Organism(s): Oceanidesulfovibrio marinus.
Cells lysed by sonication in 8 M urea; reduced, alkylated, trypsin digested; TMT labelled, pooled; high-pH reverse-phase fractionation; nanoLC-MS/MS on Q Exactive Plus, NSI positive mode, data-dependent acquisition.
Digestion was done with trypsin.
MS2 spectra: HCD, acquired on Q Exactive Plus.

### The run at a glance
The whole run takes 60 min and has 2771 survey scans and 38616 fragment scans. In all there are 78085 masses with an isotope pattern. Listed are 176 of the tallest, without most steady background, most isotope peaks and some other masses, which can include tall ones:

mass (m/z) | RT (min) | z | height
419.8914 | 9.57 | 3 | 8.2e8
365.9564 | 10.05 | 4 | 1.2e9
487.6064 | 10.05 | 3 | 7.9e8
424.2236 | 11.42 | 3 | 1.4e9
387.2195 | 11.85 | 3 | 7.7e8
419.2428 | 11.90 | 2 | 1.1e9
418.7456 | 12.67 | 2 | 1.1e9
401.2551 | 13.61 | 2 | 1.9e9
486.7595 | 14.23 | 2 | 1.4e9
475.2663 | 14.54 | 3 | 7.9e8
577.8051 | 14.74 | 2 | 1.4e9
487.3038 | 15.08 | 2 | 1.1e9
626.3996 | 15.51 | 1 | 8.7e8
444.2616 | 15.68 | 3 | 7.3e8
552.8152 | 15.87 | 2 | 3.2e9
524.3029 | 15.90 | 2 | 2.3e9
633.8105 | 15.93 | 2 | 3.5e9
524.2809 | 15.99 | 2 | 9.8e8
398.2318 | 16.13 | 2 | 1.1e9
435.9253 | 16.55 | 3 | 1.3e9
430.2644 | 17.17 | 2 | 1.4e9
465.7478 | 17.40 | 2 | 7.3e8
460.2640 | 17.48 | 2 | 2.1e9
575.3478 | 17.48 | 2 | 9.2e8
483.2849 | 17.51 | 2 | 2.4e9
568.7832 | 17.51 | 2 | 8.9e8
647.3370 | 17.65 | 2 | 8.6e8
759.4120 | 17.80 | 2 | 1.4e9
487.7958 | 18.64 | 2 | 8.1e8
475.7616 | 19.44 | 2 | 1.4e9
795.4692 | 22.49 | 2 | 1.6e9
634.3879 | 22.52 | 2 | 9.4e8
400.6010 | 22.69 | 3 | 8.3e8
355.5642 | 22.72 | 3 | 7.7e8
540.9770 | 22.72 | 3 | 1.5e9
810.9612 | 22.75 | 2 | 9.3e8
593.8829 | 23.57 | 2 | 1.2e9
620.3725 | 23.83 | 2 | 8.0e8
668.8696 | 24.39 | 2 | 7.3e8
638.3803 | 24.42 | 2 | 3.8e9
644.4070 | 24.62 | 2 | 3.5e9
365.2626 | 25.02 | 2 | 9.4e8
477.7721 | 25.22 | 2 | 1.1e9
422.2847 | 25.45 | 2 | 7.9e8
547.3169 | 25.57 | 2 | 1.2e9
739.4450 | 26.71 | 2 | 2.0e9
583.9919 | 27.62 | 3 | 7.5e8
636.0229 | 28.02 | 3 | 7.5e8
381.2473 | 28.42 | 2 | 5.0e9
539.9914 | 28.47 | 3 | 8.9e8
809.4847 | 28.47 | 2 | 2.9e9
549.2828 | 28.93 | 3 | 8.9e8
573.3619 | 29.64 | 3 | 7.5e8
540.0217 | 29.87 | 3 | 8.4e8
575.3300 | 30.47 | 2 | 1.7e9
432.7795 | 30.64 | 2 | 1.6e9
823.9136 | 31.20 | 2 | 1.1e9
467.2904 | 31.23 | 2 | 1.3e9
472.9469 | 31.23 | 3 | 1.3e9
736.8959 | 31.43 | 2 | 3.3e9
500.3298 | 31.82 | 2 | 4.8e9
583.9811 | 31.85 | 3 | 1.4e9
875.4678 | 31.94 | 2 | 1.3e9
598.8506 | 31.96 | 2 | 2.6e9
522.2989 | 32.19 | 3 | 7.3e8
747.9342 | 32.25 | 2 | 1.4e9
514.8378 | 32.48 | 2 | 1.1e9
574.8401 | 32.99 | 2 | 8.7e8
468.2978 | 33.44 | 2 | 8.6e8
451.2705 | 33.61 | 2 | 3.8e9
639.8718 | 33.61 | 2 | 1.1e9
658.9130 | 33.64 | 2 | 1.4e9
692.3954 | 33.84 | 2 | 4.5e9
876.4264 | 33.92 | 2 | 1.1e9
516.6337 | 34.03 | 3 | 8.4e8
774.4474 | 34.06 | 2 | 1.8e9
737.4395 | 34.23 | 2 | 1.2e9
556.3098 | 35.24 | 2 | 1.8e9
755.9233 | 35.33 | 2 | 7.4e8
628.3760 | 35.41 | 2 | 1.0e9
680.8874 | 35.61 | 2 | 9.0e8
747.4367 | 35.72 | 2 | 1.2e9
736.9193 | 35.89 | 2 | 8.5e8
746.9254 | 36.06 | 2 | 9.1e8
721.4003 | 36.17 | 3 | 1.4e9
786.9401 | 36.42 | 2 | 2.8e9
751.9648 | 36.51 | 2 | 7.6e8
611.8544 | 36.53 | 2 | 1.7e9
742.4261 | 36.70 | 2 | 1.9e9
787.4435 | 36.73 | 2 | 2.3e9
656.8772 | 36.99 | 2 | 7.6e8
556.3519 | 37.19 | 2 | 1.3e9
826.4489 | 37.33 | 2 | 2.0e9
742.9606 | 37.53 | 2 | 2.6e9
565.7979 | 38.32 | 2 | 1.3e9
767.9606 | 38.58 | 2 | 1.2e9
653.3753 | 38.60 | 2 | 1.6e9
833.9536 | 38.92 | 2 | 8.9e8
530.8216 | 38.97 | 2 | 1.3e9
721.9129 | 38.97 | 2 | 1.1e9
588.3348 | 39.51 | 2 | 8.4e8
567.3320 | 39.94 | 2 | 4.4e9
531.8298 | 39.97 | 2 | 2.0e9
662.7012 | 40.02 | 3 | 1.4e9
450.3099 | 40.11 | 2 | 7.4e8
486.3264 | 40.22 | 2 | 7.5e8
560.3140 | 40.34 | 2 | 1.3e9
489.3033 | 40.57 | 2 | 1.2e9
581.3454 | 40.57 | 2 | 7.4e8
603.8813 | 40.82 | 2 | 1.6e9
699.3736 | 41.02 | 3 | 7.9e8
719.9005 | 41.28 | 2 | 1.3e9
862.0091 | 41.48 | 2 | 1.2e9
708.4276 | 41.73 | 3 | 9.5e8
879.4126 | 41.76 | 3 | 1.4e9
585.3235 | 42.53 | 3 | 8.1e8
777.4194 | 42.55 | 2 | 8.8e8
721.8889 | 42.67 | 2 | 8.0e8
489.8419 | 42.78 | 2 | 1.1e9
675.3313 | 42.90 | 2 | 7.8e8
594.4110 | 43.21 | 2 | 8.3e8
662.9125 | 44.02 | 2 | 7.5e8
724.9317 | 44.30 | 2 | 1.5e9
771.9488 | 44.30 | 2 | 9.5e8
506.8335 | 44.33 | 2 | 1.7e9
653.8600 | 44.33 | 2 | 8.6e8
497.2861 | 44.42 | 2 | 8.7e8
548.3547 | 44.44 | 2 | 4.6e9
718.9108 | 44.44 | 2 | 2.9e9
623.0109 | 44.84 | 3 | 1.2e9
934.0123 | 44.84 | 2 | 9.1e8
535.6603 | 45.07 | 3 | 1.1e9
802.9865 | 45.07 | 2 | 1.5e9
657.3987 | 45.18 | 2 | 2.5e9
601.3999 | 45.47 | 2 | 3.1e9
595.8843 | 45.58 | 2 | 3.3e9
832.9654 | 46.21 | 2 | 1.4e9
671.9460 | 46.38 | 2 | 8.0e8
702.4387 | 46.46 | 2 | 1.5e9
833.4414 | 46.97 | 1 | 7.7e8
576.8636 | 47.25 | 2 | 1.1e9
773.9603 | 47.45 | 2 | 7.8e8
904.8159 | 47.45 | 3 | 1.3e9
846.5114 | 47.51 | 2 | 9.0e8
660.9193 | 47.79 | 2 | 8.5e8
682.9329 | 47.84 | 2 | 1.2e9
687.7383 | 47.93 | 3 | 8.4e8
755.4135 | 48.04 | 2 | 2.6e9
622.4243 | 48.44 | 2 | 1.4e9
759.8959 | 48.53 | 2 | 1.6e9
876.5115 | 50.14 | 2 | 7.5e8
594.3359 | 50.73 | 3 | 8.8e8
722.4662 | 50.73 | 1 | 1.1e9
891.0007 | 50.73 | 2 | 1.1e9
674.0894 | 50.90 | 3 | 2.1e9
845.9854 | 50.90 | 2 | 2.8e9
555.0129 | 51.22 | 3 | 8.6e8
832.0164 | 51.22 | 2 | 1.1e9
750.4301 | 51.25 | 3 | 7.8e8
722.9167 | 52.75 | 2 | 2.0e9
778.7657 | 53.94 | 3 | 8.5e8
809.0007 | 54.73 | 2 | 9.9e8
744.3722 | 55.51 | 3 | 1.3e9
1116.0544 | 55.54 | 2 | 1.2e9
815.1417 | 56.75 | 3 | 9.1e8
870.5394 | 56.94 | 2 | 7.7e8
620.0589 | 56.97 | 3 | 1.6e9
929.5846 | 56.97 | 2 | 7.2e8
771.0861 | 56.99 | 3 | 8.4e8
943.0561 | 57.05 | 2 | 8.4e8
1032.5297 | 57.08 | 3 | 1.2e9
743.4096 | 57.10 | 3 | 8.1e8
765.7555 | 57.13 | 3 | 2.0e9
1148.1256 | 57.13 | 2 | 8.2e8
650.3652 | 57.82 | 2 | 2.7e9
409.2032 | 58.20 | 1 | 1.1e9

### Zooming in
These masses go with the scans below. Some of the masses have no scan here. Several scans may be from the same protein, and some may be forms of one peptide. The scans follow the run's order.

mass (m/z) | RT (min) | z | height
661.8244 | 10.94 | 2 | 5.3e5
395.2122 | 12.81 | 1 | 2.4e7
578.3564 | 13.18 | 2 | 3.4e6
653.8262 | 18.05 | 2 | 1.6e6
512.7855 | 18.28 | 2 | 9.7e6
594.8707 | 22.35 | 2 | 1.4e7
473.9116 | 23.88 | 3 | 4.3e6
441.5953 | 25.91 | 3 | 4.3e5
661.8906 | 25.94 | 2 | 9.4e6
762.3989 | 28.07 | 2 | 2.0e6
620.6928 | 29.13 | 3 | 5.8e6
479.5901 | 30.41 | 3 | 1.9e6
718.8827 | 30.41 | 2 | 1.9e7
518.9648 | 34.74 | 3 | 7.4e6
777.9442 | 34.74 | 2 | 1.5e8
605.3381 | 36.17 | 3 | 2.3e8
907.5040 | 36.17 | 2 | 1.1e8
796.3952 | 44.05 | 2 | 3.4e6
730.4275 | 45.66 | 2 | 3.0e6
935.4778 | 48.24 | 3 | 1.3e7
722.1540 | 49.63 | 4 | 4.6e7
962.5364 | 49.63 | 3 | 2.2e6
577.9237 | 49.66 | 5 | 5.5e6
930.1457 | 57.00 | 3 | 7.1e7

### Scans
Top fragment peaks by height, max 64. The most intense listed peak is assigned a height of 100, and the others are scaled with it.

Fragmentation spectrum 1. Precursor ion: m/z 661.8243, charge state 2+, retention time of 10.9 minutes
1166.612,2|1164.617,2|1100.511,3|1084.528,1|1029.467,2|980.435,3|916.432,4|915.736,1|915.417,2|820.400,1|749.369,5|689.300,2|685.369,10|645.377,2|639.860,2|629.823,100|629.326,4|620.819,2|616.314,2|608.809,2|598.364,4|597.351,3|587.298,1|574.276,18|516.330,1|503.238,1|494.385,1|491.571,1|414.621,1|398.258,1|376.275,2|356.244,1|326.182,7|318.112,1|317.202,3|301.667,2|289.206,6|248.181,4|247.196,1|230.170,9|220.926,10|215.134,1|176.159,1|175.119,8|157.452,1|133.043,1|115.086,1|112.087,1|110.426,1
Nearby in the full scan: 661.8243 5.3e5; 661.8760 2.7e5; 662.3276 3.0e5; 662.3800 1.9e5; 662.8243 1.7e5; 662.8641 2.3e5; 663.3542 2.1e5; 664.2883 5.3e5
What each peak is:
175.12  y1 +R
503.24  y4 +C[Carbamidomethyl]PA
574.28  y5 +A
689.30  y6 +D
317.20  b1 +[TMT6plex]-S
749.37  b5
820.40  b6 +A
980.44  b7 +C[Carbamidomethyl]
326.18  y3-17
685.37  b5-64
916.43  b7-64
1084.53  b9-64
289.21  a1
629.82  precursor-64^2
112.09  R-17 immonium
133.04  C(cam) immonium
230.17  intact tag
Sequence: [TMT6plex]-SM[Oxidation]AVDAC[Carbamidomethyl]PAR
Reliability: 99%
Other contenders: none

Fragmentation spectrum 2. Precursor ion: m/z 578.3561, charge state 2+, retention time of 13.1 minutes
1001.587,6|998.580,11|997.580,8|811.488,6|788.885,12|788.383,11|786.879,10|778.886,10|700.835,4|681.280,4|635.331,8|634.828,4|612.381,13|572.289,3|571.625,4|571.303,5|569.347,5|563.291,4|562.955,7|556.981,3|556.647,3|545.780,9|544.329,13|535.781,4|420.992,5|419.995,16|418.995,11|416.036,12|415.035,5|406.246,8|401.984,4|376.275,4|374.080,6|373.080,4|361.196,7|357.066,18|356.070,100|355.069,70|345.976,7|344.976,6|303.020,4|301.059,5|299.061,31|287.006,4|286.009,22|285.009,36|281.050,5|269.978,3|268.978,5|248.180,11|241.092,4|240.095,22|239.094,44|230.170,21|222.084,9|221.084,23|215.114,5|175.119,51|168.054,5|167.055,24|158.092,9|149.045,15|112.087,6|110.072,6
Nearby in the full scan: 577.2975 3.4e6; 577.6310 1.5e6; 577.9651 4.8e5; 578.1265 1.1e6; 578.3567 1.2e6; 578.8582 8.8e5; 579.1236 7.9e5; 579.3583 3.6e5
What each peak is:
175.12  y1 +R
158.09  y1-17
215.11  y2-17
569.35  precursor-18^2
112.09  R-17 immonium
230.17  intact tag
Sequence: [TMT6plex]-SGVPLGLAGR
Reliability: 35%
Other contenders: none

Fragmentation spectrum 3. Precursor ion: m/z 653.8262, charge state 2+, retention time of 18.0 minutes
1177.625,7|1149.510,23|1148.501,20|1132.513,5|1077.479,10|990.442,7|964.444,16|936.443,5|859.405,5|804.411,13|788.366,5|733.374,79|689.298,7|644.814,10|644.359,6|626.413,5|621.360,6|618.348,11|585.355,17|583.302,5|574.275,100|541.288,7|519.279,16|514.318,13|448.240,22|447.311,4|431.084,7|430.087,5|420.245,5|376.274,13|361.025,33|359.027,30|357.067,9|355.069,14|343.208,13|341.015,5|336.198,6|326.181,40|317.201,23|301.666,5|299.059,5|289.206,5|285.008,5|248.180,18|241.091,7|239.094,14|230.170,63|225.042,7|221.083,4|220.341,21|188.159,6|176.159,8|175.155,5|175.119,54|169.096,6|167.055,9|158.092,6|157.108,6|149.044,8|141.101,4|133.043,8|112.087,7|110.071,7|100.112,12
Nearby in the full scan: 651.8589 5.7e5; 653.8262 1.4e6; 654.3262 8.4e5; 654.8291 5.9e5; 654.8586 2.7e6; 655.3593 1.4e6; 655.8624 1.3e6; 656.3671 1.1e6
Compared with scan 1, the neutral mass is about 16.00 Da lighter. The peaks in common include scan 1's b1, y1, y5 and y6. Shifted by that mass: scan 1's b5 to 733.37, b6 to 804.41, b7 to 964.44.
What each peak is:
175.12  y1 +R
343.21  y3 +PA
574.28  y5 +AC[Carbamidomethyl]
689.30  y6 +D
788.37  y7 +V
859.41  y8 +A
990.44  y9 +M
317.20  b1 +[TMT6plex]-S
448.24  b2 +M
519.28  b3 +A
618.35  b4 +V
733.37  b5 +D
804.41  b6 +A
964.44  b7 +C[Carbamidomethyl]
157.11  y1-18
158.09  y1-17
326.18  y3-17
289.21  a1
420.25  a2
936.44  a7
644.81  precursor-18^2
141.10  int PA-28
169.10  int PA
112.09  R-17 immonium
133.04  C(cam) immonium
230.17  intact tag
Sequence: [TMT6plex]-SMAVDAC[Carbamidomethyl]PAR
Reliability: 99%
Other contenders: none

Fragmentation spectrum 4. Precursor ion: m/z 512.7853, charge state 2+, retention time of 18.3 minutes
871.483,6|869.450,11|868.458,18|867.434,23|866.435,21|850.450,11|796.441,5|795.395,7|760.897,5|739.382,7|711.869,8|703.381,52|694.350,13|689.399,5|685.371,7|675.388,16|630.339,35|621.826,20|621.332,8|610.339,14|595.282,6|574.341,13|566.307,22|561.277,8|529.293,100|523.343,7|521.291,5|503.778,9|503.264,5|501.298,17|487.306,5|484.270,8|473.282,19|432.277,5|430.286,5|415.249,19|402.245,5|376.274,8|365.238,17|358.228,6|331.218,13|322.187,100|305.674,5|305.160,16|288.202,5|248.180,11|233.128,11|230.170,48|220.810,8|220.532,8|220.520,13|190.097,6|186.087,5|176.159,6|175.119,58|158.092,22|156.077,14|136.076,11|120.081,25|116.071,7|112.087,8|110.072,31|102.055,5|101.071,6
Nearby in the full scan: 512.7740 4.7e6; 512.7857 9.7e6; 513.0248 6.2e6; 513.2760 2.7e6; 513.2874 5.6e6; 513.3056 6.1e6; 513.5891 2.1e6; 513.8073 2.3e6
What each peak is:
175.12  y1 +R
322.19  y2 +F
595.28  y5 +GSE
694.35  y6 +V
331.22  b1 +[TMT6plex]-T
430.29  b2 +V
487.31  b3 +G
574.34  b4 +S
703.38  b5 +E
850.45  b6 +F
158.09  y1-17
305.16  y2-17
685.37  b5-18
675.39  a5
503.78  precursor-18^2
102.06  E immonium
112.09  R-17 immonium
120.08  F immonium
230.17  intact tag
Sequence: [TMT6plex]-TVGSEFR
Reliability: 98%
Other contenders: none

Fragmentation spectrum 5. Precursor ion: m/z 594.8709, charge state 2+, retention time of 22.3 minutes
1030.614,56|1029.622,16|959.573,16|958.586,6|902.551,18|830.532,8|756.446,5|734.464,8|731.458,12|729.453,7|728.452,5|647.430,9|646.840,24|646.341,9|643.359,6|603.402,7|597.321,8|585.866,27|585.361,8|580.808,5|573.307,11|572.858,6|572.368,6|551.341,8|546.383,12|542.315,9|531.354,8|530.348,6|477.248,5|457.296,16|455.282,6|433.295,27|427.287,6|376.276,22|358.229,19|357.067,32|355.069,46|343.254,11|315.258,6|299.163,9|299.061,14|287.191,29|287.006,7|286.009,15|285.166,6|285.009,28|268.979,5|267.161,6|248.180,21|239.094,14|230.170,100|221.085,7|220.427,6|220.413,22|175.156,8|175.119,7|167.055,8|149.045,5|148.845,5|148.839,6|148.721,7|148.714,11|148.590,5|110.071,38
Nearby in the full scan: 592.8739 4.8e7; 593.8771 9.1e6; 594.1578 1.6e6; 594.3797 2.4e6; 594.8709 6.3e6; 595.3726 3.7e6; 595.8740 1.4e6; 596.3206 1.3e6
What each peak is:
376.28  y1 +K[TMT6plex]
433.30  y2 +G
546.38  y3 +L
647.43  y4 +T
734.46  y5 +S
902.55  y7 +PA
287.19  b1 +[TMT6plex]-G
455.28  b3 +PA
542.32  b4 +S
643.36  b5 +T
756.45  b6 +L
427.29  a3
728.45  a6
585.87  precursor-18^2
230.17  intact tag
Sequence: [TMT6plex]-GPASTLGK[TMT6plex]
Reliability: 99%
Other contenders: none

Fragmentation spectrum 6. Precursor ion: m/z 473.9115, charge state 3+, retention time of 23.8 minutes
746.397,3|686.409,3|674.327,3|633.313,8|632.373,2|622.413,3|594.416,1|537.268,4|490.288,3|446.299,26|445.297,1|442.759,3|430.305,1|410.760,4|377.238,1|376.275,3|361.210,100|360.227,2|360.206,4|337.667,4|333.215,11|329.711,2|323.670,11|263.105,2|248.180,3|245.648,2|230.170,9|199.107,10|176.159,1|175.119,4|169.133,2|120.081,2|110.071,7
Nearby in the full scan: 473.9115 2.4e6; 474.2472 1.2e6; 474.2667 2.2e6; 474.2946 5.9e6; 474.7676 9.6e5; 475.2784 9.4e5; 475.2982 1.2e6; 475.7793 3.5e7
What each peak is:
175.12  y1 +R
633.31  y5
746.40  y6 +L
377.24  b1 +[TMT6plex]-F
537.27  b2 +C[Carbamidomethyl]
674.33  b3 +H
337.67  b3^2
110.07  H immonium
120.08  F immonium
230.17  intact tag
Sequence: [TMT6plex]-FC[Carbamidomethyl]HLC[Carbamidomethyl]GQLR
Reliability: 90%
Other contenders: none

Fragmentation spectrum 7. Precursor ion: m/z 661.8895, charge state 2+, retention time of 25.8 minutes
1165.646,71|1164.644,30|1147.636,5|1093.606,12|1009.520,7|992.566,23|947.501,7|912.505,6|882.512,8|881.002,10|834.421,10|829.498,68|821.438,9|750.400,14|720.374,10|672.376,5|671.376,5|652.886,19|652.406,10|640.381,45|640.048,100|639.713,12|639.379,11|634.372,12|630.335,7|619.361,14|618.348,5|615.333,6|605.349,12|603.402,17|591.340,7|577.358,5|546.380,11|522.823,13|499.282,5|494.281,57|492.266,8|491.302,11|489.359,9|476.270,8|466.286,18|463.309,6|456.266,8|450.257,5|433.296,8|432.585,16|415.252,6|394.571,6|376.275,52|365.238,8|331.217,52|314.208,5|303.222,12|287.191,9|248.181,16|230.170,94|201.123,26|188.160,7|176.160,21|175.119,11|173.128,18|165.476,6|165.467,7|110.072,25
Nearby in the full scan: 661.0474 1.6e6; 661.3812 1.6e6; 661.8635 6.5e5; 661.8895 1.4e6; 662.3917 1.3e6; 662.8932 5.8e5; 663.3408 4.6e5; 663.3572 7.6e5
What each peak is:
376.28  y1 +K[TMT6plex]
489.36  y2 +L
603.40  y3 +N
829.50  y5 +PE
415.25  y5^2
992.57  y6 +Y
331.22  b1 +[TMT6plex]-T
494.28  b2 +Y
720.37  b4 +PE
834.42  b5 +N
947.50  b6 +L
476.27  b2-18
303.22  a1
466.29  a2
652.89  precursor-18^2
230.17  intact tag
Sequence: [TMT6plex]-TYPENLK[TMT6plex]
Reliability: 99%
Other contenders: none

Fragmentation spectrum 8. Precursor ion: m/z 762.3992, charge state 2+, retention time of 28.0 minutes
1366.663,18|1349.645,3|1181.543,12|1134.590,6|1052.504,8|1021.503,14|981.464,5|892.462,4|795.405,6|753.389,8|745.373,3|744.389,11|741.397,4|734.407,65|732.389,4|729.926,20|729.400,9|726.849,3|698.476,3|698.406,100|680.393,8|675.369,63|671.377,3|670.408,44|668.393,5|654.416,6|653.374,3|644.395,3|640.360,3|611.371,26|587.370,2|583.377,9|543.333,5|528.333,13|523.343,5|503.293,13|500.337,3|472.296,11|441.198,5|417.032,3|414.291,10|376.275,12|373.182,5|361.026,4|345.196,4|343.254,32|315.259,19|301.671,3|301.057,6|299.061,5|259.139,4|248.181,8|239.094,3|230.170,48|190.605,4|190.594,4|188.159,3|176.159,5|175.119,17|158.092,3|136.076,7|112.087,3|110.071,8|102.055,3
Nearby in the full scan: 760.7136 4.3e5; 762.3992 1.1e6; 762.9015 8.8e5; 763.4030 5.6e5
What each peak is:
175.12  y1 +R
503.29  y4 +INT
795.41  y6 +YE
981.46  y8 +GE
1052.50  y9 +A
1181.54  y10 +E
343.25  b1 +[TMT6plex]-I
472.30  b2 +E
543.33  b3 +A
729.40  b5 +GE
892.46  b6 +Y
1021.50  b7 +E
1134.59  b8 +I
158.09  y1-17
259.14  y2-17
373.18  y3-17
315.26  a1
753.39  precursor-18^2
102.06  E immonium
112.09  R-17 immonium
136.08  Y immonium
230.17  intact tag
Sequence: [TMT6plex]-IEAGEYEINTR
Reliability: 99%
Other contenders: none

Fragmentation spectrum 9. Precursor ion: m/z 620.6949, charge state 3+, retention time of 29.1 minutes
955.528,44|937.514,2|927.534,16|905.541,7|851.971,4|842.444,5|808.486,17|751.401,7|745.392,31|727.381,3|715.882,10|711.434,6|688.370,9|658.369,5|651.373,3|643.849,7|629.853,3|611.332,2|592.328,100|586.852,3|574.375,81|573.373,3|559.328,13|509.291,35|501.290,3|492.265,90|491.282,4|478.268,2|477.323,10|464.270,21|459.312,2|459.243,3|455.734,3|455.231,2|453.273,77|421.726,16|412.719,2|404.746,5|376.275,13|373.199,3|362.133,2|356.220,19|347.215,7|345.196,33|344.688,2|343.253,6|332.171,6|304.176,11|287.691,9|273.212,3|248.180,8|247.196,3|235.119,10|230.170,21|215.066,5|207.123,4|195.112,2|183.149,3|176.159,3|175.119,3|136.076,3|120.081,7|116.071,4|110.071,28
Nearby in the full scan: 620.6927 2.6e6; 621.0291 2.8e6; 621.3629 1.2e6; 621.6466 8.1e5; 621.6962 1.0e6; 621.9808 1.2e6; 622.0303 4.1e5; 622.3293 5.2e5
What each peak is:
376.28  y1 +K[TMT6plex]
477.32  y2 +T
574.38  y3 +P
287.69  y3^2
711.43  y4 +H
356.22  y4^2
808.49  y5 +P
404.75  y5^2
905.54  y6 +P
453.27  y6^2
586.85  y9^2 +GPL
651.37  y10^2 +E
343.25  b1 +[TMT6plex]-I
559.33  b3 +TD
688.37  b4 +E
745.39  b5 +G
842.44  b6 +P
955.53  b7 +L
643.85  b10^2 +PPH
459.31  y2-18
347.22  y4-18^2
727.38  b5-18
937.51  b7-18
927.53  a7
195.11  int PP
207.12  int PH-28
235.12  int PH
332.17  int PPH
110.07  H immonium
230.17  intact tag
Sequence: [TMT6plex]-ITDEGPLPPHPTK[TMT6plex]
Reliability: 99%
Other contenders: none

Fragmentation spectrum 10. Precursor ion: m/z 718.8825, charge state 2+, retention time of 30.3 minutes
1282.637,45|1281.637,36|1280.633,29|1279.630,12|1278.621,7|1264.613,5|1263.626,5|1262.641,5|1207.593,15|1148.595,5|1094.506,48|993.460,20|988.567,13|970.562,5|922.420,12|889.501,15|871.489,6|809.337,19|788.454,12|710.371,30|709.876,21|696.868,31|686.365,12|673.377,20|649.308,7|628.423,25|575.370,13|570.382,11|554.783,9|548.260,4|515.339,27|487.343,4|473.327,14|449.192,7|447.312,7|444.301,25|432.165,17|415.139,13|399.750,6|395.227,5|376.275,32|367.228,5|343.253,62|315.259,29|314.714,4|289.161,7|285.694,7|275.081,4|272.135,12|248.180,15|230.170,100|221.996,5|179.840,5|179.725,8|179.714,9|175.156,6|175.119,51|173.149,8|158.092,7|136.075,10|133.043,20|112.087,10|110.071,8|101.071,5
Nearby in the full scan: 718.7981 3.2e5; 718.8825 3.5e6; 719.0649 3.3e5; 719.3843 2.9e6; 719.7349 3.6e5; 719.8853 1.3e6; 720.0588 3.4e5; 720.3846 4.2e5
What each peak is:
175.12  y1 +R
289.16  y2 +N
449.19  y3 +C[Carbamidomethyl]
548.26  y4 +V
649.31  y5 +T
809.34  y6 +C[Carbamidomethyl]
922.42  y7 +I
993.46  y8 +A
1094.51  y9 +T
343.25  b1 +[TMT6plex]-L
444.30  b2 +T
515.34  b3 +A
628.42  b4 +I
788.45  b5 +C[Carbamidomethyl]
889.50  b6 +T
988.57  b7 +V
1148.60  b8 +C[Carbamidomethyl]
1262.64  b9 +N
158.09  y1-17
272.14  y2-17
432.17  y3-17
871.49  b6-18
970.56  b7-18
315.26  a1
487.34  a3
709.88  precursor-18^2
710.37  precursor-17^2
275.08  int C[Carbamidomethyl]N
112.09  R-17 immonium
133.04  C(cam) immonium
230.17  intact tag
Sequence: [TMT6plex]-LTAIC[Carbamidomethyl]TVC[Carbamidomethyl]NR
Reliability: 99%
Other contenders: none

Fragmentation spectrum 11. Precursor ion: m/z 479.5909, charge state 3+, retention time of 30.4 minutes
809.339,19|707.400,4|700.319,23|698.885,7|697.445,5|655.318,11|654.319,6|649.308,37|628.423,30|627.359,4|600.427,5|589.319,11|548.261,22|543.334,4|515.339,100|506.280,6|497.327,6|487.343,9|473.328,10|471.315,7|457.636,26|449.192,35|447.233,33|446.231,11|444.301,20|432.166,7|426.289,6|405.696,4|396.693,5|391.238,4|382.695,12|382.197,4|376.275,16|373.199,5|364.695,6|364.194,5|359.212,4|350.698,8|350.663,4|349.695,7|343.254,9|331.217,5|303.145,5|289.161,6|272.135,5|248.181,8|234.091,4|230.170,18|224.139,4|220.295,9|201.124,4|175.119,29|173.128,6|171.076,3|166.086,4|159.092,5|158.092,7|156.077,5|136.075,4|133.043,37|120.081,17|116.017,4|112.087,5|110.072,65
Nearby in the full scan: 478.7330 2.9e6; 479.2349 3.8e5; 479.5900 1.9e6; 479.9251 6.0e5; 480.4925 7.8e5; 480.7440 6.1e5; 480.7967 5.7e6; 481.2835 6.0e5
Same neutral mass as scan 10, at another charge and at about the same time. The peaks in common include that scan's b3, b4, y1, y2, y3, y4, y5 and y6.
What each peak is:
175.12  y1 +R
289.16  y2 +N
449.19  y3 +C[Carbamidomethyl]
548.26  y4 +V
649.31  y5 +T
809.34  y6 +C[Carbamidomethyl]
343.25  b1 +[TMT6plex]-L
444.30  b2 +T
515.34  b3 +A
628.42  b4 +I
158.09  y1-17
272.14  y2-17
432.17  y3-17
426.29  b2-18
497.33  b3-18
487.34  a3
600.43  a4
173.13  int TV-28
201.12  int TV
112.09  R-17 immonium
133.04  C(cam) immonium
230.17  intact tag
Sequence: [TMT6plex]-LTAIC[Carbamidomethyl]TVC[Carbamidomethyl]NR
Reliability: 99%
Other contenders: none

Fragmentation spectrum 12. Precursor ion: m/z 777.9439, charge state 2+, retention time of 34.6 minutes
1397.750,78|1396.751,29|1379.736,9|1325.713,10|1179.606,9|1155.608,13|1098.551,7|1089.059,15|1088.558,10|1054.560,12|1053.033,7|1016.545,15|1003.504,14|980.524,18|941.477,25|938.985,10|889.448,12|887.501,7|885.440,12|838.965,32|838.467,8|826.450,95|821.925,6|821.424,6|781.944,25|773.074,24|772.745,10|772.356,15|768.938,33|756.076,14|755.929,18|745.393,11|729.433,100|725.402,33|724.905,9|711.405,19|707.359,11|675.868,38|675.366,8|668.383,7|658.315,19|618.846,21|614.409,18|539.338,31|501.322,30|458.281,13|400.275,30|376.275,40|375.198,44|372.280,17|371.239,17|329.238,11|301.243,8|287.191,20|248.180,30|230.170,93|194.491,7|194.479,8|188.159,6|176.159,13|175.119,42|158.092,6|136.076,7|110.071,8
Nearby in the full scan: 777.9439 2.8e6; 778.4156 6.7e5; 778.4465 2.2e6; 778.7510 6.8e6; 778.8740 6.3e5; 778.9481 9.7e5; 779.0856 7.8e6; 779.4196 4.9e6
What each peak is:
376.28  y1 +K[TMT6plex]
539.34  y2 +Y
668.38  y3 +E
826.45  y5 +GT
941.48  y6 +D
1054.56  y7 +L
1155.61  y8 +T
287.19  b1 +[TMT6plex]-G
400.28  b2 +L
501.32  b3 +T
614.41  b4 +L
729.43  b5 +D
887.50  b7 +GT
1016.55  b8 +E
1179.61  b9 +Y
372.28  a2
768.94  precursor-18^2
136.08  Y immonium
230.17  intact tag
Sequence: [TMT6plex]-GLTLDGTEYK[TMT6plex]
Reliability: 98%
Other contenders: none

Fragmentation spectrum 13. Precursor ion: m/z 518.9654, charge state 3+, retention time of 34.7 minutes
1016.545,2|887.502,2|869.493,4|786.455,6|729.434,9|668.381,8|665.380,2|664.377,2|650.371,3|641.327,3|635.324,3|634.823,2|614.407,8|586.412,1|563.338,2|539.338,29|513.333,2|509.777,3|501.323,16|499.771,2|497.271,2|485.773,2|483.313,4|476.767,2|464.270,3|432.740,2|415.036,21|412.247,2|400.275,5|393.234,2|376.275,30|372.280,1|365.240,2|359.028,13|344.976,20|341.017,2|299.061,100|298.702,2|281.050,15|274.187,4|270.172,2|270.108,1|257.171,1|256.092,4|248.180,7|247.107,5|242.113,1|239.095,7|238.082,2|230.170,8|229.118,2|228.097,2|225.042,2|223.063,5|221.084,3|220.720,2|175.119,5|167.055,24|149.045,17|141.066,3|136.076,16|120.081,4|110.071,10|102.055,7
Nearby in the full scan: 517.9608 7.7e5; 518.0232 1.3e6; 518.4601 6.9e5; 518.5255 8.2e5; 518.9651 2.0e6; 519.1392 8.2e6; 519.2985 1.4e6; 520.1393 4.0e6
The same neutral mass as scan 12, in a different charge state and at about the same time. Recurring here: that scan's b3, b4, b5, b7, b8, y1, y2 and y3.
What each peak is:
376.28  y1 +K[TMT6plex]
539.34  y2 +Y
270.17  y2^2
668.38  y3 +E
400.28  b2 +[TMT6plex]-GL
501.32  b3 +T
614.41  b4 +L
729.43  b5 +D
786.46  b6 +G
887.50  b7 +T
1016.55  b8 +E
650.37  y3-18
483.31  b3-18
869.49  b7-18
372.28  a2
586.41  a4
102.06  E immonium
136.08  Y immonium
230.17  intact tag
Sequence: [TMT6plex]-GLTLDGTEYK[TMT6plex]
Reliability: 99%
Other contenders: none

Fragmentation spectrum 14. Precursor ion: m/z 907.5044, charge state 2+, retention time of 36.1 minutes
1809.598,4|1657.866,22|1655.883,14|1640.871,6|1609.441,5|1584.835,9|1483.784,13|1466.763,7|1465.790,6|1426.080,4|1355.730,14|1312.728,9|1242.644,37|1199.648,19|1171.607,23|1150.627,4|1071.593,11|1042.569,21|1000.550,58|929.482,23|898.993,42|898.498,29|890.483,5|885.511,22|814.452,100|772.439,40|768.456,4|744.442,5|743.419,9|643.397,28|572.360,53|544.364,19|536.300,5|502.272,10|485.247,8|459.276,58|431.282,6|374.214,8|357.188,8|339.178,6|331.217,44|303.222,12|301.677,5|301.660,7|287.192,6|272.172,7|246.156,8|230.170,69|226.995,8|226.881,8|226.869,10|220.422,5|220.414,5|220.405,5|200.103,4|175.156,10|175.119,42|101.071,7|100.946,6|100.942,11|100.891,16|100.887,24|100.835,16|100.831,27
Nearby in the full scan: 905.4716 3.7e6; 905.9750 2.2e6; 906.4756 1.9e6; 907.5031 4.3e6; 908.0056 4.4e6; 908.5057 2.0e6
What each peak is:
175.12  y1 +R
246.16  y2 +A
374.21  y3 +Q
502.27  y4 +Q
743.42  y6 +QI
814.45  y7 +A
929.48  y8 +D
1042.57  y9 +I
1171.61  y10 +E
1242.64  y11 +A
1355.73  y12 +L
1483.78  y13 +Q
331.22  b1 +[TMT6plex]-T
459.28  b2 +Q
572.36  b3 +L
643.40  b4 +A
772.44  b5 +E
1000.55  b7 +ID
1071.59  b8 +A
1199.65  b9 +Q
1312.73  b10 +I
357.19  y3-17
485.25  y4-17
1466.76  y13-17
303.22  a1
431.28  a2
544.36  a3
744.44  a5
898.50  precursor-18^2
898.99  precursor-17^2
200.10  int AQ
101.07  Q immonium
230.17  intact tag
Sequence: [TMT6plex]-TQLAEIDAQIQQAR
Reliability: 99%
Other contenders: none

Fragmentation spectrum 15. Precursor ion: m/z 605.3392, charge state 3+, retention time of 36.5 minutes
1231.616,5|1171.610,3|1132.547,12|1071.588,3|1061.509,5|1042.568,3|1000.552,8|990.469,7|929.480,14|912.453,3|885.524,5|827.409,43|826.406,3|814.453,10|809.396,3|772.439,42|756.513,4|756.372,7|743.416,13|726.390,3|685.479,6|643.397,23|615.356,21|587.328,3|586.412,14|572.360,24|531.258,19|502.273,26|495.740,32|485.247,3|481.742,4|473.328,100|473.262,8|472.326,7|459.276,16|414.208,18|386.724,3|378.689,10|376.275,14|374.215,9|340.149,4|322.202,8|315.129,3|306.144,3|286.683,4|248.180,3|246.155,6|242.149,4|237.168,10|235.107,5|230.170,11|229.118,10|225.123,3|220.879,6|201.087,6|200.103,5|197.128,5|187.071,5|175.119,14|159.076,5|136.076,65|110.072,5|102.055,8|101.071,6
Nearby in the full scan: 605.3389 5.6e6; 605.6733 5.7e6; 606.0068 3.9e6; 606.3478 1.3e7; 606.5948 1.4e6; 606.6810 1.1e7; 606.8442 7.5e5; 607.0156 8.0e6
Same neutral mass as scan 14, at another charge and at about the same time. The peaks in common include that scan's y2, y3, y4, y6, y7, y8, y9 and y10.
What each peak is:
175.12  y1 +R
246.16  y2 +A
374.22  y3 +Q
502.27  y4 +Q
615.36  y5 +I
743.42  y6 +Q
814.45  y7 +A
929.48  y8 +D
1042.57  y9 +I
1171.61  y10 +E
459.28  b2 +[TMT6plex]-TQ
572.36  b3 +L
643.40  b4 +A
772.44  b5 +E
885.52  b6 +I
1000.55  b7 +D
1071.59  b8 +A
485.25  y4-17
726.39  y6-17
912.45  y8-17
315.13  int DAQ
101.07  Q immonium
102.06  E immonium
230.17  intact tag
Sequence: [TMT6plex]-TQLAEIDAQIQQAR
Reliability: 99%
Other contenders: none

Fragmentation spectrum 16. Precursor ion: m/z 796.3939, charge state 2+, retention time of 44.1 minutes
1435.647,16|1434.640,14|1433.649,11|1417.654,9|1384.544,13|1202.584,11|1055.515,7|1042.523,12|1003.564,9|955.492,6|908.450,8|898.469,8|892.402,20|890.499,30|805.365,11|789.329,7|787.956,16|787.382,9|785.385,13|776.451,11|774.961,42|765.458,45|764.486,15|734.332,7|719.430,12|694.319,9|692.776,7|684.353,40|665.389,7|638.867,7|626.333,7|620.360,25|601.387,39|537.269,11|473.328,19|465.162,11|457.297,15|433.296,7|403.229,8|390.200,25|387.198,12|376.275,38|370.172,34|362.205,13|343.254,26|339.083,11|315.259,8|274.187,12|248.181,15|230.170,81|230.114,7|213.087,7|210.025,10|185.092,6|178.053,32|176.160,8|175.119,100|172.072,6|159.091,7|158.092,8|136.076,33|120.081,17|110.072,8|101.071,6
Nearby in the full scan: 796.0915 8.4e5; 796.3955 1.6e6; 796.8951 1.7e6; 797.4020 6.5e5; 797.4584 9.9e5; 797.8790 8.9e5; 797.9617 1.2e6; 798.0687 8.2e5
What each peak is:
175.12  y1 +R
387.20  y3 +PD
694.32  y6 +GSY
908.45  y8 +TL
1055.52  y9 +F
1202.58  y10 +F
390.20  b1 +[TMT6plex]-C[Carbamidomethyl]
537.27  b2 +F
785.39  b4 +FT
898.47  b5 +L
955.49  b6 +G
1042.52  b7 +S
1417.65  b10 +YPD
158.09  y1-17
370.17  y3-17
362.21  a1
787.38  precursor-18^2
120.08  F immonium
136.08  Y immonium
230.17  intact tag
Sequence: [TMT6plex]-C[Carbamidomethyl]FFTLGSYPDR
Reliability: 99%
Other contenders: none

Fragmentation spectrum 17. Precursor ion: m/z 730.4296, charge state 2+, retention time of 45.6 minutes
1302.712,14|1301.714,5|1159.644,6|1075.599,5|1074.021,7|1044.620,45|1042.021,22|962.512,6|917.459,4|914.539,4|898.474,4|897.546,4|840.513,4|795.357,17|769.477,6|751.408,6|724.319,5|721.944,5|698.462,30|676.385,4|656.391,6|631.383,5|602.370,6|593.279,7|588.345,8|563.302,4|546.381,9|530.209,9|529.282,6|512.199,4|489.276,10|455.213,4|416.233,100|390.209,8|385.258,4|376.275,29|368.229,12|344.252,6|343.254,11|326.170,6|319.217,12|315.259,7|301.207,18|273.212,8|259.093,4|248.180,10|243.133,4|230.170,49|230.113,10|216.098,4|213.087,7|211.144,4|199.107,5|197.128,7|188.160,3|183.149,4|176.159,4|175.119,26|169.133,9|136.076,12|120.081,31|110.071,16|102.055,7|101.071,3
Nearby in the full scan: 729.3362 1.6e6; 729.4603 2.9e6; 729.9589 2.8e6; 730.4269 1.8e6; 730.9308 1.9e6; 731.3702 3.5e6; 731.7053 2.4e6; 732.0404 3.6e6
What each peak is:
175.12  y1 +R
385.26  y3 +PI
897.55  y8
1044.62  y9 +F
1159.64  y10 +N[Deamidated]
301.21  b1 +[TMT6plex]-A
416.23  b2 +N[Deamidated]
563.30  b3 +F
676.39  b4 +I
962.51  b7 +TGQ
1075.60  b8 +L
368.23  y3-17
273.21  a1
101.07  Q immonium
120.08  F immonium
230.17  intact tag
Sequence: [TMT6plex]-AN[Deamidated]FITGQLPIR
Reliability: 99%
Other contenders: none

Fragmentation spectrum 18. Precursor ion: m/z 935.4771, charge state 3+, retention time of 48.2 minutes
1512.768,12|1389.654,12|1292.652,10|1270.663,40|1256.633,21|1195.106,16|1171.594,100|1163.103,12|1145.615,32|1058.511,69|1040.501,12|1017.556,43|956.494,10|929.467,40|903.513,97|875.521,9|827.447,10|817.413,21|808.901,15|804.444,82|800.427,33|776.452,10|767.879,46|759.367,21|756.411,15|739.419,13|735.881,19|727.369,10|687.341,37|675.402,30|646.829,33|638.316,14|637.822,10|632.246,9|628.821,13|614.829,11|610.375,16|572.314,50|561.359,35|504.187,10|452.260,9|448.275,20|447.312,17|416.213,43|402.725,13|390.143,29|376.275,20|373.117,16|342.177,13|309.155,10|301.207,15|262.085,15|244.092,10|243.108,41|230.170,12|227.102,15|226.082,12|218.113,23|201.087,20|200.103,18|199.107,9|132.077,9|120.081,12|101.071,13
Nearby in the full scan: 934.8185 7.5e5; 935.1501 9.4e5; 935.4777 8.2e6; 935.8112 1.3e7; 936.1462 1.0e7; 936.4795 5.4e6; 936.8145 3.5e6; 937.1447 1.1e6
What each peak is:
218.11  y2 +QA
416.21  y4 +PT
572.31  y5 +R
687.34  y6 +D
800.43  y7 +L
929.47  y8 +E
1058.51  y9 +E
1171.59  y10 +I
1270.66  y11 +V
1512.77  y13 +NQ
301.21  b1 +[TMT6plex]-A
448.28  b2 +F
561.36  b3 +L
675.40  b4 +N
804.44  b5 +E
903.51  b6 +V
1017.56  b7 +N
1145.62  b8 +Q
1292.65  b9 +M[Oxidation]
1195.11  b18^2
200.10  y2-18
201.09  y2-17
1040.50  y9-18
1389.65  b10-17
776.45  a5
875.52  a6
199.11  int PT
226.08  int NE-18
243.11  int NQ
244.09  int NE
262.09  int M[Oxidation]N
342.18  int VNQ
390.14  int NQM[Oxidation]
504.19  int NQM[Oxidation]N
101.07  Q immonium
120.08  F immonium
230.17  intact tag
Sequence: [TMT6plex]-AFLNEVNQM[Oxidation]NQVIEELDRPTQA
Reliability: 99%
Other contenders: none

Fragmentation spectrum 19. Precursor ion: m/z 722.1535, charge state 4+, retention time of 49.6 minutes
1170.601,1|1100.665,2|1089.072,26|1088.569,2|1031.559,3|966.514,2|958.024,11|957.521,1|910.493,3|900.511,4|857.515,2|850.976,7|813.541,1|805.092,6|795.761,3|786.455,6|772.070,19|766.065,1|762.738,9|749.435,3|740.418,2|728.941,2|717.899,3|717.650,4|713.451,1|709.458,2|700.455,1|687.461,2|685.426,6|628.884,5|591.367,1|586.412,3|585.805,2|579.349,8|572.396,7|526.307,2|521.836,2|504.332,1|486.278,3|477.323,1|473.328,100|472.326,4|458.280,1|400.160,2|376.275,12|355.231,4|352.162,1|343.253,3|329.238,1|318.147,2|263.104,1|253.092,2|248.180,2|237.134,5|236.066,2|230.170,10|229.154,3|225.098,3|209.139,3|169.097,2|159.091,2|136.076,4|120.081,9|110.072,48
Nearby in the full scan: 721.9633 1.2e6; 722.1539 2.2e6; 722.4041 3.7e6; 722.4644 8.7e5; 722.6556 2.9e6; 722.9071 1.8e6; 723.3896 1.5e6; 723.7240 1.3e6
What each peak is:
376.28  y1 +K[TMT6plex]
473.33  y2 +P
572.40  y3 +V
709.46  y4 +H
355.23  y4^2
486.28  y6^2 +FD
329.24  b1 +[TMT6plex]-V
458.28  b2 +E
521.84  b5^2 +NLK[TMT6plex]
579.35  b6^2 +D
628.88  b7^2 +V
685.43  b8^2 +L
728.94  b9^2 +S
786.46  b10^2 +D
850.98  b11^2 +E
900.51  b12^2 +V
958.02  b13^2 +D
1031.56  b14^2 +F
1089.07  b15^2 +D
772.07  b16^3 +H
805.09  b17^3 +V
717.65  precursor-18^4
717.90  precursor-17^4
209.14  int HV-28
225.10  int DH-28
237.13  int HV
253.09  int DH
263.10  int DF
352.16  int DHV
400.16  int FDH
110.07  H immonium
120.08  F immonium
230.17  intact tag
Sequence: [TMT6plex]-VENLK[TMT6plex]DVLSDEVDFDHVPK[TMT6plex]
Reliability: 99%
Other contenders: none
Looks chimeric with: [TMT6plex]-IMGVLNPIK[TMT6plex] (2+, m/z 721.96): y3 586.41, y4 700.46, y5 813.54, b6 857.52, y8 1100.67

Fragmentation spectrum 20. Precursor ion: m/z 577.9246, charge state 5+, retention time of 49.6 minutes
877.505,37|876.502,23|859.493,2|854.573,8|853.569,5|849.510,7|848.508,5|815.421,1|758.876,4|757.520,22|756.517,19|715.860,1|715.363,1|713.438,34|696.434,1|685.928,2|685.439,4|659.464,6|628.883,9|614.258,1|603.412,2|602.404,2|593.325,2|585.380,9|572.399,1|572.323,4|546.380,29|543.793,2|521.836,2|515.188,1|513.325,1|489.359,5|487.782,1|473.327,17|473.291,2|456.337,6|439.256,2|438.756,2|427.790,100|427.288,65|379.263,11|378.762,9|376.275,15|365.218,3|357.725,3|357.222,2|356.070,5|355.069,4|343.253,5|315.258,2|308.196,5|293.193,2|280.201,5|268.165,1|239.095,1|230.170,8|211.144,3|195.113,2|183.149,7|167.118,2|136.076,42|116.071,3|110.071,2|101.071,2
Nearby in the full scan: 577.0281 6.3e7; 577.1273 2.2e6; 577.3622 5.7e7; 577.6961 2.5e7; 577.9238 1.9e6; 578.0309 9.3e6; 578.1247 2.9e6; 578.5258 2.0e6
Same neutral mass as scan 19, in a different charge state and at about the same time. The peaks in common include that scan's b5^2, b7^2, y1, y2 and y3.
What each peak is:
376.28  y1 +K[TMT6plex]
473.33  y2 +P
572.40  y3 +V
543.79  y7^2
593.33  y8^2 +V
715.36  y10^2 +DE
758.88  y11^2 +S
815.42  y12^2 +L
572.32  b3 +[TMT6plex]-VEN
521.84  b5^2 +LK[TMT6plex]
628.88  b7^2 +DV
513.33  b5-17^2
110.07  H immonium
230.17  intact tag
715.86  y10^2+i
Sequence: [TMT6plex]-VENLK[TMT6plex]DVLSDEVDFDHVPK[TMT6plex]
Reliability: 90%
Other contenders: none
Looks chimeric with: [TMT6plex]-ILEQYPPIGIK[TMT6plex] (3+, m/z 577.03): b2 456.34, y2 489.36, y3 546.38, b3 585.38, y4 659.46, b4 713.44, y5 756.52, y6 853.57, b5 876.50

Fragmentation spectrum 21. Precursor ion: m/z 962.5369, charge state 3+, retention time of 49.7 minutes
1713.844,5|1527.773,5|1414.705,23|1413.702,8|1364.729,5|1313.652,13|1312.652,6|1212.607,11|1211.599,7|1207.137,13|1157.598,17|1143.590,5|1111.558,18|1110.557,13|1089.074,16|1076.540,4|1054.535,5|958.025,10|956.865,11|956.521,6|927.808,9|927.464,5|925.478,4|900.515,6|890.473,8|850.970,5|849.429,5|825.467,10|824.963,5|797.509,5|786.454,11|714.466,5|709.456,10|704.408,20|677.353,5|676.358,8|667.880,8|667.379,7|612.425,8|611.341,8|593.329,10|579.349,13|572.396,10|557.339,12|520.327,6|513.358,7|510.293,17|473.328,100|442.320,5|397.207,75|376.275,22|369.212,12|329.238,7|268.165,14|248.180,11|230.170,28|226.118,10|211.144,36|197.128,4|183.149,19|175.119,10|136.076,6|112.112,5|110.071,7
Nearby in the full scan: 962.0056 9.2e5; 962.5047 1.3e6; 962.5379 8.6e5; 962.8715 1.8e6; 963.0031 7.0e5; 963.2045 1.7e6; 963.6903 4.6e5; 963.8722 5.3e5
The same neutral mass as scan 20, at another charge and at about the same time. The peaks in common include that scan's y1, y2, y3 and y8^2.
What each peak is:
376.28  y1 +K[TMT6plex]
473.33  y2 +P
572.40  y3 +V
709.46  y4 +H
593.33  y8^2
329.24  b1 +[TMT6plex]-V
579.35  b6^2
786.45  b10^2
850.97  b11^2 +E
900.52  b12^2 +V
958.03  b13^2 +D
1089.07  b15^2 +FD
1157.60  b16^2 +H
1207.14  b17^2 +V
956.52  precursor-18^3
956.87  precursor-17^3
110.07  H immonium
230.17  intact tag
Sequence: [TMT6plex]-VENLK[TMT6plex]DVLSDEVDFDHVPK[TMT6plex]
Reliability: 99%
Other contenders: none

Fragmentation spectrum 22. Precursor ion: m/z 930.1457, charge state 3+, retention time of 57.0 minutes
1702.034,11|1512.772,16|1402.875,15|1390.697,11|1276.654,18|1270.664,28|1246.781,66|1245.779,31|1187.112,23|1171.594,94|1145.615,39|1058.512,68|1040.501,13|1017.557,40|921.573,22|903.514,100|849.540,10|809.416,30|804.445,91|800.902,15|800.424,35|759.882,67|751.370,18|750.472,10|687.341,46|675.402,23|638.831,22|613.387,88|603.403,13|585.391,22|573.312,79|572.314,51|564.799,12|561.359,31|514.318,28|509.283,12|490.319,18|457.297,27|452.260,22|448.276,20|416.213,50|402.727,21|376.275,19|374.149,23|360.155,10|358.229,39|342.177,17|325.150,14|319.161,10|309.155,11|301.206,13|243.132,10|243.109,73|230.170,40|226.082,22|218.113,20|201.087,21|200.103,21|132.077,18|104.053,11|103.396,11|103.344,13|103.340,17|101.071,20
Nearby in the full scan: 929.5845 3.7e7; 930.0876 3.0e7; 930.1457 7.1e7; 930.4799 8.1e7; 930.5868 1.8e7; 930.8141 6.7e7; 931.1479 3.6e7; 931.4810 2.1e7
Against scan 18, the neutral mass is about 15.99 Da lighter. Shared peaks include that scan's y4, y5, y6, y7, y9, y10, y11 and y13. Shifted by that mass, divided by the ion's charge: that scan's b9 to 1276.65, b18^2 to 1187.11.
What each peak is:
218.11  y2 +QA
319.16  y3 +T
416.21  y4 +P
572.31  y5 +R
687.34  y6 +D
800.42  y7 +L
1058.51  y9 +EE
1171.59  y10 +I
1270.66  y11 +V
1512.77  y13 +NQ
301.21  b1 +[TMT6plex]-A
448.28  b2 +F
561.36  b3 +L
675.40  b4 +N
804.45  b5 +E
903.51  b6 +V
1017.56  b7 +N
1145.62  b8 +Q
1276.65  b9 +M
1390.70  b10 +N
1187.11  b18^2
200.10  y2-18
201.09  y2-17
1040.50  y9-18
243.11  int NQ
243.13  int IE
342.18  int VNQ
374.15  int NQM
101.07  Q immonium
104.05  M immonium
230.17  intact tag
Sequence: [TMT6plex]-AFLNEVNQMNQVIEELDRPTQA
Reliability: 99%
Other contenders: none
Looks chimeric with: [TMT6plex]-QVGVPSLVVFLNK[TMT6plex] (2+, m/z 929.58): y1 376.28, b2 457.30, y2 490.32, b3 514.32, y3 603.40, b4 613.39, y4 750.47, y5 849.54, y9 1245.78

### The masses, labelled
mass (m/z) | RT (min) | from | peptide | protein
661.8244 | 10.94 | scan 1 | [TMT6plex]-SM[Oxidation]AVDAC[Carbamidomethyl]PAR | HD domain-containing protein (A0A6P1ZL83)
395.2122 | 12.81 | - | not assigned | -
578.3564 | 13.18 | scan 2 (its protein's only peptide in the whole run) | [TMT6plex]-SGVPLGLAGR (only a guess) | glnD, if the peptide is right (rests on one peptide)
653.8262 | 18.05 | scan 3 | [TMT6plex]-SMAVDAC[Carbamidomethyl]PAR | HD domain-containing protein (A0A6P1ZL83)
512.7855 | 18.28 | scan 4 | [TMT6plex]-TVGSEFR | HD domain-containing protein (A0A6P1ZL83)
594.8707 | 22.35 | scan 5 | [TMT6plex]-GPASTLGK[TMT6plex] | HD domain-containing protein (A0A6P1ZL83)
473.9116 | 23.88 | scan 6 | [TMT6plex]-FC[Carbamidomethyl]HLC[Carbamidomethyl]GQLR | HD domain-containing protein (A0A6P1ZL83)
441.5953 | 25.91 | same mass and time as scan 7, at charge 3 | [TMT6plex]-TYPENLK[TMT6plex] | Arylsulfatase (A0ABX6NDT6)
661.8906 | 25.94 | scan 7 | [TMT6plex]-TYPENLK[TMT6plex] | Arylsulfatase (A0ABX6NDT6)
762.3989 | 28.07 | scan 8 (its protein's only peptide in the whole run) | [TMT6plex]-IEAGEYEINTR | flgM (rests on one peptide)
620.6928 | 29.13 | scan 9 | [TMT6plex]-ITDEGPLPPHPTK[TMT6plex] | Arylsulfatase (A0ABX6NDT6)
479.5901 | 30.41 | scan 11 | [TMT6plex]-LTAIC[Carbamidomethyl]TVC[Carbamidomethyl]NR | Hydrogenase iron-sulfur subunit (A0A6P1ZGL7)
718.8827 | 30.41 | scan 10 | [TMT6plex]-LTAIC[Carbamidomethyl]TVC[Carbamidomethyl]NR | Hydrogenase iron-sulfur subunit (A0A6P1ZGL7)
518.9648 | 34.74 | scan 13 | [TMT6plex]-GLTLDGTEYK[TMT6plex] | Arylsulfatase (A0ABX6NDT6)
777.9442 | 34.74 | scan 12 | [TMT6plex]-GLTLDGTEYK[TMT6plex] | Arylsulfatase (A0ABX6NDT6)
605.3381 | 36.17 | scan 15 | [TMT6plex]-TQLAEIDAQIQQAR | HlyD family efflux transporter periplasmic adaptor subunit (A0A6P1ZES9)
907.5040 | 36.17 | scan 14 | [TMT6plex]-TQLAEIDAQIQQAR | HlyD family efflux transporter periplasmic adaptor subunit (A0A6P1ZES9)
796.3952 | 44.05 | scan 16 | [TMT6plex]-C[Carbamidomethyl]FFTLGSYPDR | HlyD family efflux transporter periplasmic adaptor subunit (A0A6P1ZES9)
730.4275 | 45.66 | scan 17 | [TMT6plex]-AN[Deamidated]FITGQLPIR | Arylsulfatase (A0ABX6NDT6)
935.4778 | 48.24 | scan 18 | [TMT6plex]-AFLNEVNQM[Oxidation]NQVIEELDRPTQA | Hydrogenase iron-sulfur subunit (A0A6P1ZGL7)
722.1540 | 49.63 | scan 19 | [TMT6plex]-VENLK[TMT6plex]DVLSDEVDFDHVPK[TMT6plex] | HlyD family efflux transporter periplasmic adaptor subunit (A0A6P1ZES9)
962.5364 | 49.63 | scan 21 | [TMT6plex]-VENLK[TMT6plex]DVLSDEVDFDHVPK[TMT6plex] | HlyD family efflux transporter periplasmic adaptor subunit (A0A6P1ZES9)
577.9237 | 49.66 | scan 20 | [TMT6plex]-VENLK[TMT6plex]DVLSDEVDFDHVPK[TMT6plex] | HlyD family efflux transporter periplasmic adaptor subunit (A0A6P1ZES9)
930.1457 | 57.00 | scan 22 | [TMT6plex]-AFLNEVNQMNQVIEELDRPTQA | Hydrogenase iron-sulfur subunit (A0A6P1ZGL7)

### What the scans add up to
- Scans 1, 3, 4, 5 and 6: 4 peptides of HD domain-containing protein (DQK91_01920, A0A6P1ZL83). These scans cover residues 195-211, 242-251 and 322-328 of its 418 residues.
- Scans 7, 9, 12, 13 and 17: 4 peptides of Arylsulfatase (E8L03_07195, A0ABX6NDT6). These scans cover residues 84-94, 168-174, 207-219 and 392-401 of its 544 residues.
- Scans 10, 11, 18 and 22: 2 peptides of Hydrogenase iron-sulfur subunit (DQK91_16365, A0A6P1ZGL7). These scans cover residues 107-138 of its 138 residues.
- Scans 14, 15, 16, 19, 20 and 21: 3 peptides of HlyD family efflux transporter periplasmic adaptor subunit (DQK91_13225, A0A6P1ZES9). These scans cover residues 166-179, 231-249 and 309-319 of its 368 residues.